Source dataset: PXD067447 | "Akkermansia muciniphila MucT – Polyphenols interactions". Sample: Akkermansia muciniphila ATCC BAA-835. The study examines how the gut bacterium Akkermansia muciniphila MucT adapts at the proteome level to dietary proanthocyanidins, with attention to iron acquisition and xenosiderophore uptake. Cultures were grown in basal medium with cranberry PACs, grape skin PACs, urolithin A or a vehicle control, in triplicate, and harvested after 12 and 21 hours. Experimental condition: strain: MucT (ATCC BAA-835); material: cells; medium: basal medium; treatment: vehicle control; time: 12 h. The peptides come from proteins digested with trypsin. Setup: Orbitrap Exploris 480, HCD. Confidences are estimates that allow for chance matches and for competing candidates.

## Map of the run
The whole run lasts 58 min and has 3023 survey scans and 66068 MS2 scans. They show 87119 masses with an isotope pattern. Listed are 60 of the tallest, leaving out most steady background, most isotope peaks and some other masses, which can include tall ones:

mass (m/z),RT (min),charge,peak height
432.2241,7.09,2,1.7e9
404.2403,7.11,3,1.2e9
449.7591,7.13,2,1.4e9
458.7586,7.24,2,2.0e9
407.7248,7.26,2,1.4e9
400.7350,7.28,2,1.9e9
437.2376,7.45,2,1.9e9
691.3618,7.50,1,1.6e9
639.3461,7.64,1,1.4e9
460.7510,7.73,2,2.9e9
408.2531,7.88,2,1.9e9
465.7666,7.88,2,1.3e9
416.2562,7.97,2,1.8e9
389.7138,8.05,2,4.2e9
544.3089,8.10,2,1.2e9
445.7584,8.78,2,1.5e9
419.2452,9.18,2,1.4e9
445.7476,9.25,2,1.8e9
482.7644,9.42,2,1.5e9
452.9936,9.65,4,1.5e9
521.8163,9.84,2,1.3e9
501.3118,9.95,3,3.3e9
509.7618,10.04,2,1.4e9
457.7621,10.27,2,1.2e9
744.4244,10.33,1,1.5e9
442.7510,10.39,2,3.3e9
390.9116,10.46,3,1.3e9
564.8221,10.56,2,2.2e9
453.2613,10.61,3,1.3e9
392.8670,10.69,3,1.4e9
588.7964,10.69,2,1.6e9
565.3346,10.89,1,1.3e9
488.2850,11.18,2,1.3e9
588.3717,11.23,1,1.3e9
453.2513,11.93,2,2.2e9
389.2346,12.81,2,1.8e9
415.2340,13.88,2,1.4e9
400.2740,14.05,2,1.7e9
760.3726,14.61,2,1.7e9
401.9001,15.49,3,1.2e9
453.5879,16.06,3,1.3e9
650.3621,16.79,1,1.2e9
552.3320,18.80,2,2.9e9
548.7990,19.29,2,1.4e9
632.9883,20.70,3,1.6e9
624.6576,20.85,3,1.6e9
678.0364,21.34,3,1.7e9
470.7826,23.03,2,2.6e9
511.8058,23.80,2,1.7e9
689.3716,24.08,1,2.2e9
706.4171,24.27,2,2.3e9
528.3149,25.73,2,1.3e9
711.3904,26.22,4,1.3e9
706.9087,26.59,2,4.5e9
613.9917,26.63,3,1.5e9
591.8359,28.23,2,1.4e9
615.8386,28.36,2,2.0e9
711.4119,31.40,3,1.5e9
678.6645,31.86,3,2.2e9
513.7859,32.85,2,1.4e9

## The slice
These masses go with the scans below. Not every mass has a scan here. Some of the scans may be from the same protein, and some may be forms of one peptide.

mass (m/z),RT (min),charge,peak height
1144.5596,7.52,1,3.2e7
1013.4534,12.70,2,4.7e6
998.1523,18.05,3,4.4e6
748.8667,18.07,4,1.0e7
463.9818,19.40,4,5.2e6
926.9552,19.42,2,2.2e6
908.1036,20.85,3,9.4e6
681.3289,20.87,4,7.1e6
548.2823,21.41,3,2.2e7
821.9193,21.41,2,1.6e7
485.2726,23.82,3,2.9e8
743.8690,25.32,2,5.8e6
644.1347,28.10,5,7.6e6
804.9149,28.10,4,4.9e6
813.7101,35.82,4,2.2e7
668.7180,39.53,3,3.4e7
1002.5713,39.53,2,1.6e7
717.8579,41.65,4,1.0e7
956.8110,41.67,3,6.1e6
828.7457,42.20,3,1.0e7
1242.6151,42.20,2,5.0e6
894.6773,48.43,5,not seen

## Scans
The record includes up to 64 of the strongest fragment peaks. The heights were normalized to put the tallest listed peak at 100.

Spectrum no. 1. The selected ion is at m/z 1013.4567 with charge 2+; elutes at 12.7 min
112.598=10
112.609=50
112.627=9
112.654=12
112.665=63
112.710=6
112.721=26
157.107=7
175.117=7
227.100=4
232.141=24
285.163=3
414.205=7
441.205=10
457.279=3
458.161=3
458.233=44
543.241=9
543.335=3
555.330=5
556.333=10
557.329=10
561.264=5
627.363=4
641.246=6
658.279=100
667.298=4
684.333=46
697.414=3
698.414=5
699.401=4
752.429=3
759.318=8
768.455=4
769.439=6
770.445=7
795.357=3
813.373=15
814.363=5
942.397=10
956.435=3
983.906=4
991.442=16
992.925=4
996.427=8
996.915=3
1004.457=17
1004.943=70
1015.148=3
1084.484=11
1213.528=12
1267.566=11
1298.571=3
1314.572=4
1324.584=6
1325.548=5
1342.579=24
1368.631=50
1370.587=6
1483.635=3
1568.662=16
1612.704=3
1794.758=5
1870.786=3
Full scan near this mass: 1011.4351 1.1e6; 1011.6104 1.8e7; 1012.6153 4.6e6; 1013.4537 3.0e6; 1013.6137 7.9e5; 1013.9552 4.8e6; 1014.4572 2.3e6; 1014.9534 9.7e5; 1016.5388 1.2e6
Annotation: 157.107 y1-18; 175.117 y1; 227.100 internal EP; 232.141 y2; 285.163 b2; 414.205 b3; 441.205 y4-17; 458.233 y4; 641.246 b5-17; 658.279 b5; 667.298 y6-17; 684.333 y6; 759.318 b6; 795.357 y7-18; 813.373 y7; 1004.457 p-18(2+); 1004.943 p-17(2+); 1084.484 b9; 1213.528 b10; 1267.566 y11; 1314.572 a11; 1324.584 b11-18; 1325.548 b11-17; 1342.579 b11; 1368.631 y12; 1483.635 y13; 1568.662 b13; 1612.704 y14; 1794.758 b15
Best candidate: RQEEDTPVEEEPEPEGR (very high, 99%)
Source protein: Peptidase M60 domain-containing protein (Amuc_1514, B2ULE8)

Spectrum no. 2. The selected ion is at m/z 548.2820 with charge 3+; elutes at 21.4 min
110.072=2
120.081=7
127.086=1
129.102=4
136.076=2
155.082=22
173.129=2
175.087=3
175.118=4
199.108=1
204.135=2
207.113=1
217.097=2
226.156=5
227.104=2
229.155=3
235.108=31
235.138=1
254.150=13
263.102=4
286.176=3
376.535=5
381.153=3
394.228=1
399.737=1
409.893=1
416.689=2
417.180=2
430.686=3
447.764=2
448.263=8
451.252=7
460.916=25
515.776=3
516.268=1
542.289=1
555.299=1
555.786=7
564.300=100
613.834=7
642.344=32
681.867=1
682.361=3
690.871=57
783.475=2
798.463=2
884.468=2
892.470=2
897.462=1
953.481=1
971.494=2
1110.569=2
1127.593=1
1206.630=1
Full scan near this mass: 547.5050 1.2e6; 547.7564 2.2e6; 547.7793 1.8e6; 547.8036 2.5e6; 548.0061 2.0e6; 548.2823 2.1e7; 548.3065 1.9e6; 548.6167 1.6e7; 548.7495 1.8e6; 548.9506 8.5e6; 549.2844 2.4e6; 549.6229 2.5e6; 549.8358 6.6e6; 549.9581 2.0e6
Annotation: 120.081 imm F; 127.086 internal PG-28; 155.082 internal PG; 175.118 y1; 199.108 internal PE-28; 227.104 internal PE; 235.108 a2; 254.150 internal PGV; 263.102 b2; 394.228 y7(2+); 417.180 b4; 451.252 y8(2+); 460.916 y13(3+); 515.776 y9(2+); 555.299 y10-18(2+); 555.786 y10-17(2+); 564.300 y10(2+); 613.834 y11(2+); 642.344 y12(2+); 681.867 y13-18(2+); 682.361 y13-17(2+); 690.871 y13(2+); 884.468 y8-17; 1110.569 y10-17; 1127.593 y10
Best candidate: DFPGVPENGAQTVRR (very high, 99%)
Source protein: Peptidase M60 domain-containing protein (Amuc_1514, B2ULE8)

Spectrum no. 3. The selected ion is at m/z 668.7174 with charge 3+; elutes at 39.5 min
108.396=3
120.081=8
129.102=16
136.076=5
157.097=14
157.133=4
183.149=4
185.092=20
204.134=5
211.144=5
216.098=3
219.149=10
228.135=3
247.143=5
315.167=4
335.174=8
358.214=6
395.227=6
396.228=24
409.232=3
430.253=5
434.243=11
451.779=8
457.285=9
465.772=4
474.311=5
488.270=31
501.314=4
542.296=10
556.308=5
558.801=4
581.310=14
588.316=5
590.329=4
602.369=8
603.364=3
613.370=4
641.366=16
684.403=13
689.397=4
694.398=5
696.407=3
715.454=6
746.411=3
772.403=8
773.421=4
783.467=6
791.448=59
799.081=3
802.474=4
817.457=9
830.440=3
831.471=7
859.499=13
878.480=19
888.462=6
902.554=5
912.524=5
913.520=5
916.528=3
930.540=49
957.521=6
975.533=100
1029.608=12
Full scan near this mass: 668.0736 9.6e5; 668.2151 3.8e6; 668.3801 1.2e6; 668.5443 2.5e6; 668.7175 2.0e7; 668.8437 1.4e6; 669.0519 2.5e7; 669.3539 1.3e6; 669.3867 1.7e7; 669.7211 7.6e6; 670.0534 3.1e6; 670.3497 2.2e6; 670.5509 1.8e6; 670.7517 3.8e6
Annotation: 120.081 imm F; 129.102 y1-18; 157.097 internal PS-28; 183.149 internal PL-28; 185.092 internal PS; 204.134 y2; 211.144 internal PL; 216.098 internal SGA; 219.149 a2; 228.135 internal VQ; 247.143 b2; 315.167 internal SGAV; 335.174 y3; 358.214 b3-17; 395.227 internal PSPL; 396.228 y7(2+); 430.253 b8(2+); 434.243 y4; 457.285 b4-17; 465.772 b9(2+); 474.311 b4; 488.270 y9(2+); 542.296 internal PSPLF; 581.310 y5; 602.369 b5; 641.366 internal PSPLFV; 694.398 y6; 715.454 b6; 791.448 y7; 802.474 b7; 859.499 b8; 878.480 y8; 912.524 b9-18; 913.520 b9-17; 930.540 b9; 957.521 y9-18; 975.533 y9; 1029.608 b10
Best candidate: VFKVQISGAVPSPLFVMGK (very high, 99%)
Source protein: Peptidase M60 domain-containing protein (Amuc_1514, B2ULE8)

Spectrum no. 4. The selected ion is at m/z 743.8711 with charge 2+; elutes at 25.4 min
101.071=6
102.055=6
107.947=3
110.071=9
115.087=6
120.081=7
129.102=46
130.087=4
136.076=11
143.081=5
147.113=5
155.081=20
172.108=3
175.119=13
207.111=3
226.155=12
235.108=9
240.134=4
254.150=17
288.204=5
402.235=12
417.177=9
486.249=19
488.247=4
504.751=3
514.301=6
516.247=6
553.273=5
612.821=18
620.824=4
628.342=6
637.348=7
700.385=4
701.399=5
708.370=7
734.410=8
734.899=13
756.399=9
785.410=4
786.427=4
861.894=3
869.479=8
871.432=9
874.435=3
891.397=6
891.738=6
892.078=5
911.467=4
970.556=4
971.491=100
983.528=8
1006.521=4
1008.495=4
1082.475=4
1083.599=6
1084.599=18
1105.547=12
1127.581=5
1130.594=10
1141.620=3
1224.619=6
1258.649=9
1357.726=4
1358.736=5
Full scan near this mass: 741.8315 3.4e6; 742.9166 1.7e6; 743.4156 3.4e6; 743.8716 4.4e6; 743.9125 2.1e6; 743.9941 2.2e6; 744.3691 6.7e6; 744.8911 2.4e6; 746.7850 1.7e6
Relative to scan 2, this peptide measures about 156.10 Da lighter. Shared peaks include that scan's b4 and y1. Moved by the same mass, divided by the ion's charge: scan 2's y10 to 971.491 (y9 here), y10(2+) to 486.249 (y9(2+) here), y13(2+) to 612.821 (y12(2+) here).
Annotation: 101.071 imm Q; 102.055 imm E; 120.081 imm F; 175.119 y1; 235.108 a2; 254.150 internal PGV; 417.177 b4; 486.249 y9(2+); 488.247 a5; 516.247 b5; 612.821 y12(2+); 874.435 y8; 971.491 y9; 1127.581 y11
Best candidate: DFPGVPENGAQTVR (high, 90%)
Source protein: Peptidase M60 domain-containing protein (Amuc_1514, B2ULE8)
Further peaks fit a co-eluting peptide: KVQFNLQNPELR (2+, m/z 743.41): 288.204 y2; 514.301 y4; 628.342 y5; 756.399 y6; 869.479 y7; 983.528 y8; 1130.594 y9; 1258.649 y10; 1357.726 y11

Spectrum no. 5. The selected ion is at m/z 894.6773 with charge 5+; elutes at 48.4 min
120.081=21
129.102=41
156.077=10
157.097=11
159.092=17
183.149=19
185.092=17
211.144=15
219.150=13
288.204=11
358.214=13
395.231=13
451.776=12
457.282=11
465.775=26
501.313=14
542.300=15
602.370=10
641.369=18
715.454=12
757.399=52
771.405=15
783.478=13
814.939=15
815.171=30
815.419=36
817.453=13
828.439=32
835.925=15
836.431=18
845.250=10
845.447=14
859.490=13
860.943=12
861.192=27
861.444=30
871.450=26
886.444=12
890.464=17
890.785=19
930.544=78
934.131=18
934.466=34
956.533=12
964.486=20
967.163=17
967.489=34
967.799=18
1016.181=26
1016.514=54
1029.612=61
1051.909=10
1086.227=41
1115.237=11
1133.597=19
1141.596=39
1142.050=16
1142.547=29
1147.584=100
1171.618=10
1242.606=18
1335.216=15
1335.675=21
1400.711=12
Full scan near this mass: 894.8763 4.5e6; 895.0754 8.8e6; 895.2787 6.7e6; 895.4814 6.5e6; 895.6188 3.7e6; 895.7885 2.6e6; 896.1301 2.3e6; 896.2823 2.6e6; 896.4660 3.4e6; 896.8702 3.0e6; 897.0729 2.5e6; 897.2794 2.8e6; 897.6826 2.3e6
Against scan 3, the neutral mass is about 2465.22 Da heavier. Recurring here: that scan's b5, b6, b8, b9, b9(2+) and b10.
Annotation: 120.081 imm F; 157.097 internal PS-28; 159.092 imm W; 183.149 internal PL-28; 185.092 internal PS; 211.144 internal PL; 219.150 a2; 288.204 y2; 358.214 b3-17; 395.231 internal PSPL; 457.282 b4-17; 465.775 b9(2+); 542.300 internal PSPLF; 602.370 b5; 641.369 internal PSPLFV; 715.454 b6; 757.399 y6; 771.405 y13(2+); 828.439 y7; 835.925 y14(2+); 836.431 y14(2+)+i; 845.447 y38(5+); 859.490 b8; 871.450 y15(2+); 890.464 y23(3+); 930.544 b9; 934.131 y24(3+); 934.466 y24(3+)+i; 956.533 y8; 964.486 y16(2+); 967.163 y25(3+); 967.489 y25(3+)+i; 1016.181 y26(3+); 1016.514 y26(3+)+i; 1029.612 b10; 1086.227 y28(3+); 1115.237 y29(3+); 1147.584 y30(3+); 1171.618 y10; 1242.606 y21(2+); 1400.711 y24(2+)
Best candidate: VFKVQISGAVPSPLFVMGKTTPEQWAEQLENTKAPWGEIR (very high, 99%)
Source protein: Peptidase M60 domain-containing protein (Amuc_1514, B2ULE8)

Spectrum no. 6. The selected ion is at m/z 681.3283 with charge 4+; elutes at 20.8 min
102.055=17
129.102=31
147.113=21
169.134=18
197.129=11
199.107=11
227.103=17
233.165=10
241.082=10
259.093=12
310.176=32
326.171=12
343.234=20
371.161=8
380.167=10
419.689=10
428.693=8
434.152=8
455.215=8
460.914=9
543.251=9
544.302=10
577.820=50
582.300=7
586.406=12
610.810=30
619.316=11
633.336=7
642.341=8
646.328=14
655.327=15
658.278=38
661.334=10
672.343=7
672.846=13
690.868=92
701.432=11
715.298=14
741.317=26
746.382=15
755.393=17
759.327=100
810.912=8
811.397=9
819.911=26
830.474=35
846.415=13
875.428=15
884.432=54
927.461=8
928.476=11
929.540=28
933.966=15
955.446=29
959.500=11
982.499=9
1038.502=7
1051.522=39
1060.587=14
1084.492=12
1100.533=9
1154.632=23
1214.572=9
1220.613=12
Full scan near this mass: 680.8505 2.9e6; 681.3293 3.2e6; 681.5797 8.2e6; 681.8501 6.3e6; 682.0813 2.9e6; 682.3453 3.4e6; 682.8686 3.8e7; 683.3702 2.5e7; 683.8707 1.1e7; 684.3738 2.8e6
Compared with scan 1, the neutral mass is about 696.39 Da heavier. Recurring here: scan 1's b5, b6 and b9. Shifted by that mass: that scan's y4 to 1154.632 (y10 here).
Annotation: 102.055 imm E; 129.102 y1-18; 147.113 y1; 169.134 internal PV-28; 197.129 internal PV; 199.107 internal TP; 227.103 internal EP; 241.082 internal EE-18; 259.093 internal EE; 326.171 internal PVE; 343.234 y3; 371.161 b6-18(2+); 380.167 b6(2+); 419.689 b7-18(2+); 428.693 b7(2+); 455.215 internal PVEE; 460.914 y12(3+); 543.251 b4; 577.820 y10(2+); 633.336 y11-18(2+); 642.341 y11(2+); 655.327 y17(3+); 658.278 b5; 690.868 y12(2+); 741.317 b6-18; 746.382 y13-18(2+); 755.393 y13(2+); 759.327 b6; 810.912 y14-18(2+); 811.397 y14-17(2+); 819.911 y14(2+); 875.428 y15-18(2+); 884.432 y15(2+); 933.966 y16(2+); 955.446 b8; 982.499 y17(2+); 1084.492 b9; 1154.632 y10
Best candidate: RQEEDTPVEEEPEPEGRFPQPVK (very high, 99%)
Source protein: Peptidase M60 domain-containing protein (Amuc_1514, B2ULE8)
Further peaks fit a co-eluting peptide: AAGCMVEDGKILR (2+, m/z 681.85): 434.152 b5; 586.406 y5; 701.432 y6; 830.474 y7; 929.540 y8; 1060.587 y9; 1220.613 y11

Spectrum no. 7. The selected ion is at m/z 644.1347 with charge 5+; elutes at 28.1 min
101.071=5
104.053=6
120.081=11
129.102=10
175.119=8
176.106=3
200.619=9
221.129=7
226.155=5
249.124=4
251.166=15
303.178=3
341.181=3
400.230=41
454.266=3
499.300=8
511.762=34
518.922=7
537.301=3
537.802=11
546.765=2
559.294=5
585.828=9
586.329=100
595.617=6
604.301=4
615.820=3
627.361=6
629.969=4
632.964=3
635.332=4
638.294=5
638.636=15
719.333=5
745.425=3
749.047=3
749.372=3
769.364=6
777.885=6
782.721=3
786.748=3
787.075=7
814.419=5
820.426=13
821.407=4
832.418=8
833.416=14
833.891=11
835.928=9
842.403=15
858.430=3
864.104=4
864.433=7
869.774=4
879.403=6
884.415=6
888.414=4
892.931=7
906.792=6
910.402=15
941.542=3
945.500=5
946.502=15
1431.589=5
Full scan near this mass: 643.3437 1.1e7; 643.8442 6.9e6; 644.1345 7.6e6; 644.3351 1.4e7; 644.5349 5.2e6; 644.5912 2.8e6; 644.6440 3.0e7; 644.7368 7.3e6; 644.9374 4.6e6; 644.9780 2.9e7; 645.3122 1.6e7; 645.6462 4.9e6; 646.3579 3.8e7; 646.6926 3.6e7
Annotation: 101.071 imm Q; 104.053 imm M; 175.119 y1; 200.619 y4(2+); 303.178 y3; 400.230 y4; 499.300 y5; 546.765 b10(2+); 627.361 y6; 749.047 b19(3+); 786.748 b20(3+); 820.426 b21(3+); 864.104 b22(3+); 864.433 b22(3+)+i; 906.792 b23(3+)
Best candidate: IGCHTDSLHKLDEWKRVPEITMQVPAGR (high, 90%)
Source protein: Peptidase M60 domain-containing protein (Amuc_1514, B2ULE8)

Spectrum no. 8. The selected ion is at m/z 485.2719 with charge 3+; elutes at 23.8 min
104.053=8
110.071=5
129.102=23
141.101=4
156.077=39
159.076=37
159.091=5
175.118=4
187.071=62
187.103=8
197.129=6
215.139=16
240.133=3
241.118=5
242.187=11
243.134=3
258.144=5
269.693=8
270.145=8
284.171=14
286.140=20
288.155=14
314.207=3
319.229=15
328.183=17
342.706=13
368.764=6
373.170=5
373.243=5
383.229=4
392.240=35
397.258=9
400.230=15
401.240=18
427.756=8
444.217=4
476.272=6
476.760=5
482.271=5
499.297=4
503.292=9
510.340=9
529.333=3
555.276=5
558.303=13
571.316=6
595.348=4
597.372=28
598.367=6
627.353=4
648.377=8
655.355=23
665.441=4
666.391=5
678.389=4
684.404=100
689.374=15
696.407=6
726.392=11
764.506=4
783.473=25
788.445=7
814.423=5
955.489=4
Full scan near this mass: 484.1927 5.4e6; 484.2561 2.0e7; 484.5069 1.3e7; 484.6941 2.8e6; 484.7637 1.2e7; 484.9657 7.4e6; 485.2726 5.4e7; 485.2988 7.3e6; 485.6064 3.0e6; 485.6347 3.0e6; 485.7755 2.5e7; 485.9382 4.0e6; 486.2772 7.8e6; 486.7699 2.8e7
Annotation: none
Best candidate: no peptide assigned

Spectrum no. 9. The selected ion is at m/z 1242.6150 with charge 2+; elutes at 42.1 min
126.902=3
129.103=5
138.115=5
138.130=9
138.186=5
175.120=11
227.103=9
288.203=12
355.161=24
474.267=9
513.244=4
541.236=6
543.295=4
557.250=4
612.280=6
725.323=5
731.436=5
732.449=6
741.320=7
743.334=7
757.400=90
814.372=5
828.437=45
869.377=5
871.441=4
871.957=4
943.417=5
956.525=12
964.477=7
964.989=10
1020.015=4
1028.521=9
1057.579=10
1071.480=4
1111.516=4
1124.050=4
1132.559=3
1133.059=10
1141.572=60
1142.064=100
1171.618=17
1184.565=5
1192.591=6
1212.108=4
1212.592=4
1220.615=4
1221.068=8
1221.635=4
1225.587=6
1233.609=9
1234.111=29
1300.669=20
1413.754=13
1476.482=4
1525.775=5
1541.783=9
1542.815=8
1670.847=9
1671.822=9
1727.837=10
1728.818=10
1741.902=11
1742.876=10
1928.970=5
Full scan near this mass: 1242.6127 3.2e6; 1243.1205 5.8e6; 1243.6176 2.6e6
Against scan 5, the neutral mass is about 1985.13 Da lighter. Shared peaks include that scan's y2, y6, y7, y8, y10, y15(2+) and y16(2+).
Annotation: 175.120 y1; 227.103 internal PE; 288.203 y2; 355.161 internal PEQ; 474.267 y4; 557.250 b5; 612.280 internal PEQWA; 725.323 b6-18; 741.320 internal PEQWAE; 743.334 b6; 757.400 y6; 814.372 b7; 828.437 y7; 871.441 y15(2+); 943.417 b8; 956.525 y8; 964.477 y16(2+); 1020.015 y17-17(2+); 1028.521 y17(2+); 1057.579 y9; 1071.480 b9; 1132.559 y19-18(2+); 1133.059 y19-17(2+); 1141.572 y19(2+); 1142.064 y19(2+)+i; 1171.618 y10; 1184.565 b10; 1233.609 p-18(2+); 1234.111 p-17(2+); 1300.669 y11; 1413.754 y12; 1541.783 y13; 1670.847 y14; 1727.837 b15; 1741.902 y15
Best candidate: TTPEQWAEQLENTKAPWGEIR (very high, 99%)
Source protein: Peptidase M60 domain-containing protein (Amuc_1514, B2ULE8)

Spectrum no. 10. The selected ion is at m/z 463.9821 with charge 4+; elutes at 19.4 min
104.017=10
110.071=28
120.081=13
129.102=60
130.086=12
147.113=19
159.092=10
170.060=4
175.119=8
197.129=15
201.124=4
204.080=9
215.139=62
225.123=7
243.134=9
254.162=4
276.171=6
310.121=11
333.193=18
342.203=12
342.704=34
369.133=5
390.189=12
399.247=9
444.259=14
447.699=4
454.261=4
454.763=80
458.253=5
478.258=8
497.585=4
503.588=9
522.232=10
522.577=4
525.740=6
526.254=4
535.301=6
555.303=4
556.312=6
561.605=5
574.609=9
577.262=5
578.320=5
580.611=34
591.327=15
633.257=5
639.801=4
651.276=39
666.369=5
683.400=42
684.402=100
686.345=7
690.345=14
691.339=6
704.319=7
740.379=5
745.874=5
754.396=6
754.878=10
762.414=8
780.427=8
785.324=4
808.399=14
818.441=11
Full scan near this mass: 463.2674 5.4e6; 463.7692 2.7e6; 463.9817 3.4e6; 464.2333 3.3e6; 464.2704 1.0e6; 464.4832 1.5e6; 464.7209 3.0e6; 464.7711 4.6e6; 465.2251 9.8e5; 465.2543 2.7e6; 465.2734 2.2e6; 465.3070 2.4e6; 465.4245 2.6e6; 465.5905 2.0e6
Annotation: 110.071 imm H; 129.102 y1-18; 130.086 y1-17; 147.113 y1; 159.092 imm W; 333.193 y2; 369.133 internal GC(+71.04)H; 478.258 y7(2+); 503.588 y12(3+); 561.605 y13(3+); 577.262 y4; 580.611 y14(3+); 686.345 y11(2+); 690.345 y5; 745.874 y12-18(2+); 754.878 y12(2+); 785.324 b7; 818.441 y6
Best candidate: IGC(+71.04)HTDSLHKLDEWK (high, 85%)
Source protein: Peptidase M60 domain-containing protein (Amuc_1514, B2ULE8)

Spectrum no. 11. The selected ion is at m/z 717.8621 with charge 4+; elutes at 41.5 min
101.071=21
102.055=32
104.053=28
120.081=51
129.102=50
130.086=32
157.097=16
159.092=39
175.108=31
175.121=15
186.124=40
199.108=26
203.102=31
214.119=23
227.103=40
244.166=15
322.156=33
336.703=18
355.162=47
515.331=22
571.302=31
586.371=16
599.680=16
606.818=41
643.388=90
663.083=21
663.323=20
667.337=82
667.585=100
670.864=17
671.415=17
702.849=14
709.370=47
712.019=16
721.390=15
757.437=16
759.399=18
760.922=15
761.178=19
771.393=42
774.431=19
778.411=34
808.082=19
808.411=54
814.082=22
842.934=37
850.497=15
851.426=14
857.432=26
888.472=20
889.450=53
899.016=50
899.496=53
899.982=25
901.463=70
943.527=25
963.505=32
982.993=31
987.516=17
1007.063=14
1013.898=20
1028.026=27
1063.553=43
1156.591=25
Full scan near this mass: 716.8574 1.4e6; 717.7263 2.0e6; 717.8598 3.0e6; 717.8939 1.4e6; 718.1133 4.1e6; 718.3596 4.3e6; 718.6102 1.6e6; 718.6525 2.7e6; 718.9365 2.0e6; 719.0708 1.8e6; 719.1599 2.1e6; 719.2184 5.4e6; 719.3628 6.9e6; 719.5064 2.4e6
Compared with scan 9, the neutral mass is about 384.20 Da heavier. Recurring here: that scan's y1. Moved by the same mass, divided by the ion's charge: scan 9's y15(2+) to 1063.553 (y18(2+) here), y16(2+) to 1156.591 (y19(2+) here).
Annotation: 101.071 imm Q; 102.055 imm E; 104.053 imm M; 159.092 imm W; 175.108 a2; 175.121 y1; 203.102 b2; 336.703 y5(2+); 355.162 internal PEQ; 571.302 y9(2+); 606.818 y10(2+); 667.337 y22(4+); 667.585 y22(4+)+i; 670.864 y11(2+); 709.370 y18(3+); 721.390 y12(2+); 771.393 y19(3+); 778.411 y13(2+); 814.082 y20(3+); 842.934 y14(2+); 889.450 y22(3+); 963.505 y16(2+); 1028.026 y17(2+); 1063.553 y18(2+); 1156.591 y19(2+)
Best candidate: TTPEQWAEQLENTKAPWGEIRMPR (very high, 99%)
Source protein: Peptidase M60 domain-containing protein (Amuc_1514, B2ULE8)

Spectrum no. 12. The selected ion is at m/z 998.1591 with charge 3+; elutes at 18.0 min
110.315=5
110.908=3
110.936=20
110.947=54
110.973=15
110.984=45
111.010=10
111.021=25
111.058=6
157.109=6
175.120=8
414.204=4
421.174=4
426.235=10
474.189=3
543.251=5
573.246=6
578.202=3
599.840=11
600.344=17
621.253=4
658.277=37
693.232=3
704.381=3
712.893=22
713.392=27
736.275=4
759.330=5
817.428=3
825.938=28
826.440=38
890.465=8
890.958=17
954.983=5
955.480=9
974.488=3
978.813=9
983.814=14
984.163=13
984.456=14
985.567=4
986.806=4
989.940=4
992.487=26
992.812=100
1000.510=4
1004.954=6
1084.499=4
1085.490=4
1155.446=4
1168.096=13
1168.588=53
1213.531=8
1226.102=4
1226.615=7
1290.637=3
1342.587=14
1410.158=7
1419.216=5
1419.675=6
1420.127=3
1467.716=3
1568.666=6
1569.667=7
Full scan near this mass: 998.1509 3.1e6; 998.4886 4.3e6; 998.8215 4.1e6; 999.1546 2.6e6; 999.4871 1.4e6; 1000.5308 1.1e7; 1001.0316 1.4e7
Against scan 6, this peptide measures about 270.17 Da heavier. Recurring here: scan 6's b4, b5, b6 and b9. Shifted by that mass, divided by the ion's charge: that scan's y10(2+) to 712.893 (y12(2+) here), y12(2+) to 825.938 (y14(2+) here), y13(2+) to 890.465 (y15(2+) here), y14(2+) to 954.983 (y16(2+) here).
Annotation: 157.109 y1-18; 175.120 y1; 414.204 b3; 543.251 b4; 599.840 y10(2+); 658.277 b5; 704.381 y12-17(2+); 712.893 y12(2+); 713.392 y12(2+)+i; 759.330 b6; 817.428 y14-17(2+); 825.938 y14(2+); 826.440 y14(2+)+i; 890.465 y15(2+); 954.983 y16(2+); 955.480 y16(2+)+i; 985.567 y8; 992.487 p-17(3+); 1084.499 b9; 1168.096 y20(2+); 1213.531 b10; 1342.587 b11; 1410.158 y24-17(2+); 1568.666 b13; 1569.667 b13+i
Best candidate: RQEEDTPVEEEPEPEGRFPQPVKNR (high, 90%)
Source protein: Peptidase M60 domain-containing protein (Amuc_1514, B2ULE8)

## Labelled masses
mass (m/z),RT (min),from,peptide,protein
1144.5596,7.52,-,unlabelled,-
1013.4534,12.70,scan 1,RQEEDTPVEEEPEPEGR,Peptidase M60 domain-containing protein (B2ULE8)
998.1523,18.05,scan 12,RQEEDTPVEEEPEPEGRFPQPVKNR,Peptidase M60 domain-containing protein (B2ULE8)
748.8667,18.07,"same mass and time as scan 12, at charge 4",RQEEDTPVEEEPEPEGRFPQPVKNR,Peptidase M60 domain-containing protein (B2ULE8)
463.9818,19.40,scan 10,IGC(+71.04)HTDSLHKLDEWK,Peptidase M60 domain-containing protein (B2ULE8)
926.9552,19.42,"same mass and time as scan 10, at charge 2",IGC(+71.04)HTDSLHKLDEWK,Peptidase M60 domain-containing protein (B2ULE8)
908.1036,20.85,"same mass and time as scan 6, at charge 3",RQEEDTPVEEEPEPEGRFPQPVK,Peptidase M60 domain-containing protein (B2ULE8)
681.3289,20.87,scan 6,RQEEDTPVEEEPEPEGRFPQPVK,Peptidase M60 domain-containing protein (B2ULE8)
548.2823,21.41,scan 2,DFPGVPENGAQTVRR,Peptidase M60 domain-containing protein (B2ULE8)
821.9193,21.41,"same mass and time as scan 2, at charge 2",DFPGVPENGAQTVRR,Peptidase M60 domain-containing protein (B2ULE8)
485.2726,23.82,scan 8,unlabelled,-
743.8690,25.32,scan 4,DFPGVPENGAQTVR,Peptidase M60 domain-containing protein (B2ULE8)
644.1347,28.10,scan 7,IGCHTDSLHKLDEWKRVPEITMQVPAGR,Peptidase M60 domain-containing protein (B2ULE8)
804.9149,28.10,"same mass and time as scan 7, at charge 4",IGCHTDSLHKLDEWKRVPEITMQVPAGR,Peptidase M60 domain-containing protein (B2ULE8)
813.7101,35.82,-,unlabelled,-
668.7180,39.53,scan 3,VFKVQISGAVPSPLFVMGK,Peptidase M60 domain-containing protein (B2ULE8)
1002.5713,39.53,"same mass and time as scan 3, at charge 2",VFKVQISGAVPSPLFVMGK,Peptidase M60 domain-containing protein (B2ULE8)
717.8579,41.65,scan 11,TTPEQWAEQLENTKAPWGEIRMPR,Peptidase M60 domain-containing protein (B2ULE8)
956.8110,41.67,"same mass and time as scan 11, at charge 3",TTPEQWAEQLENTKAPWGEIRMPR,Peptidase M60 domain-containing protein (B2ULE8)
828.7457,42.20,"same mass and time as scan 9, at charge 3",TTPEQWAEQLENTKAPWGEIR,Peptidase M60 domain-containing protein (B2ULE8)
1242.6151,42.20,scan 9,TTPEQWAEQLENTKAPWGEIR,Peptidase M60 domain-containing protein (B2ULE8)
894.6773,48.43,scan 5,VFKVQISGAVPSPLFVMGKTTPEQWAEQLENTKAPWGEIR,Peptidase M60 domain-containing protein (B2ULE8)

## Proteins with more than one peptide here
- Scans 1, 2, 3, 4, 5, 6, 7, 9, 10, 11 and 12: 11 peptides of Peptidase M60 domain-containing protein (Amuc_1514, B2ULE8). These scans cover residues 148-172, 254-268, 309-336 and 362-404 of its 660 residues.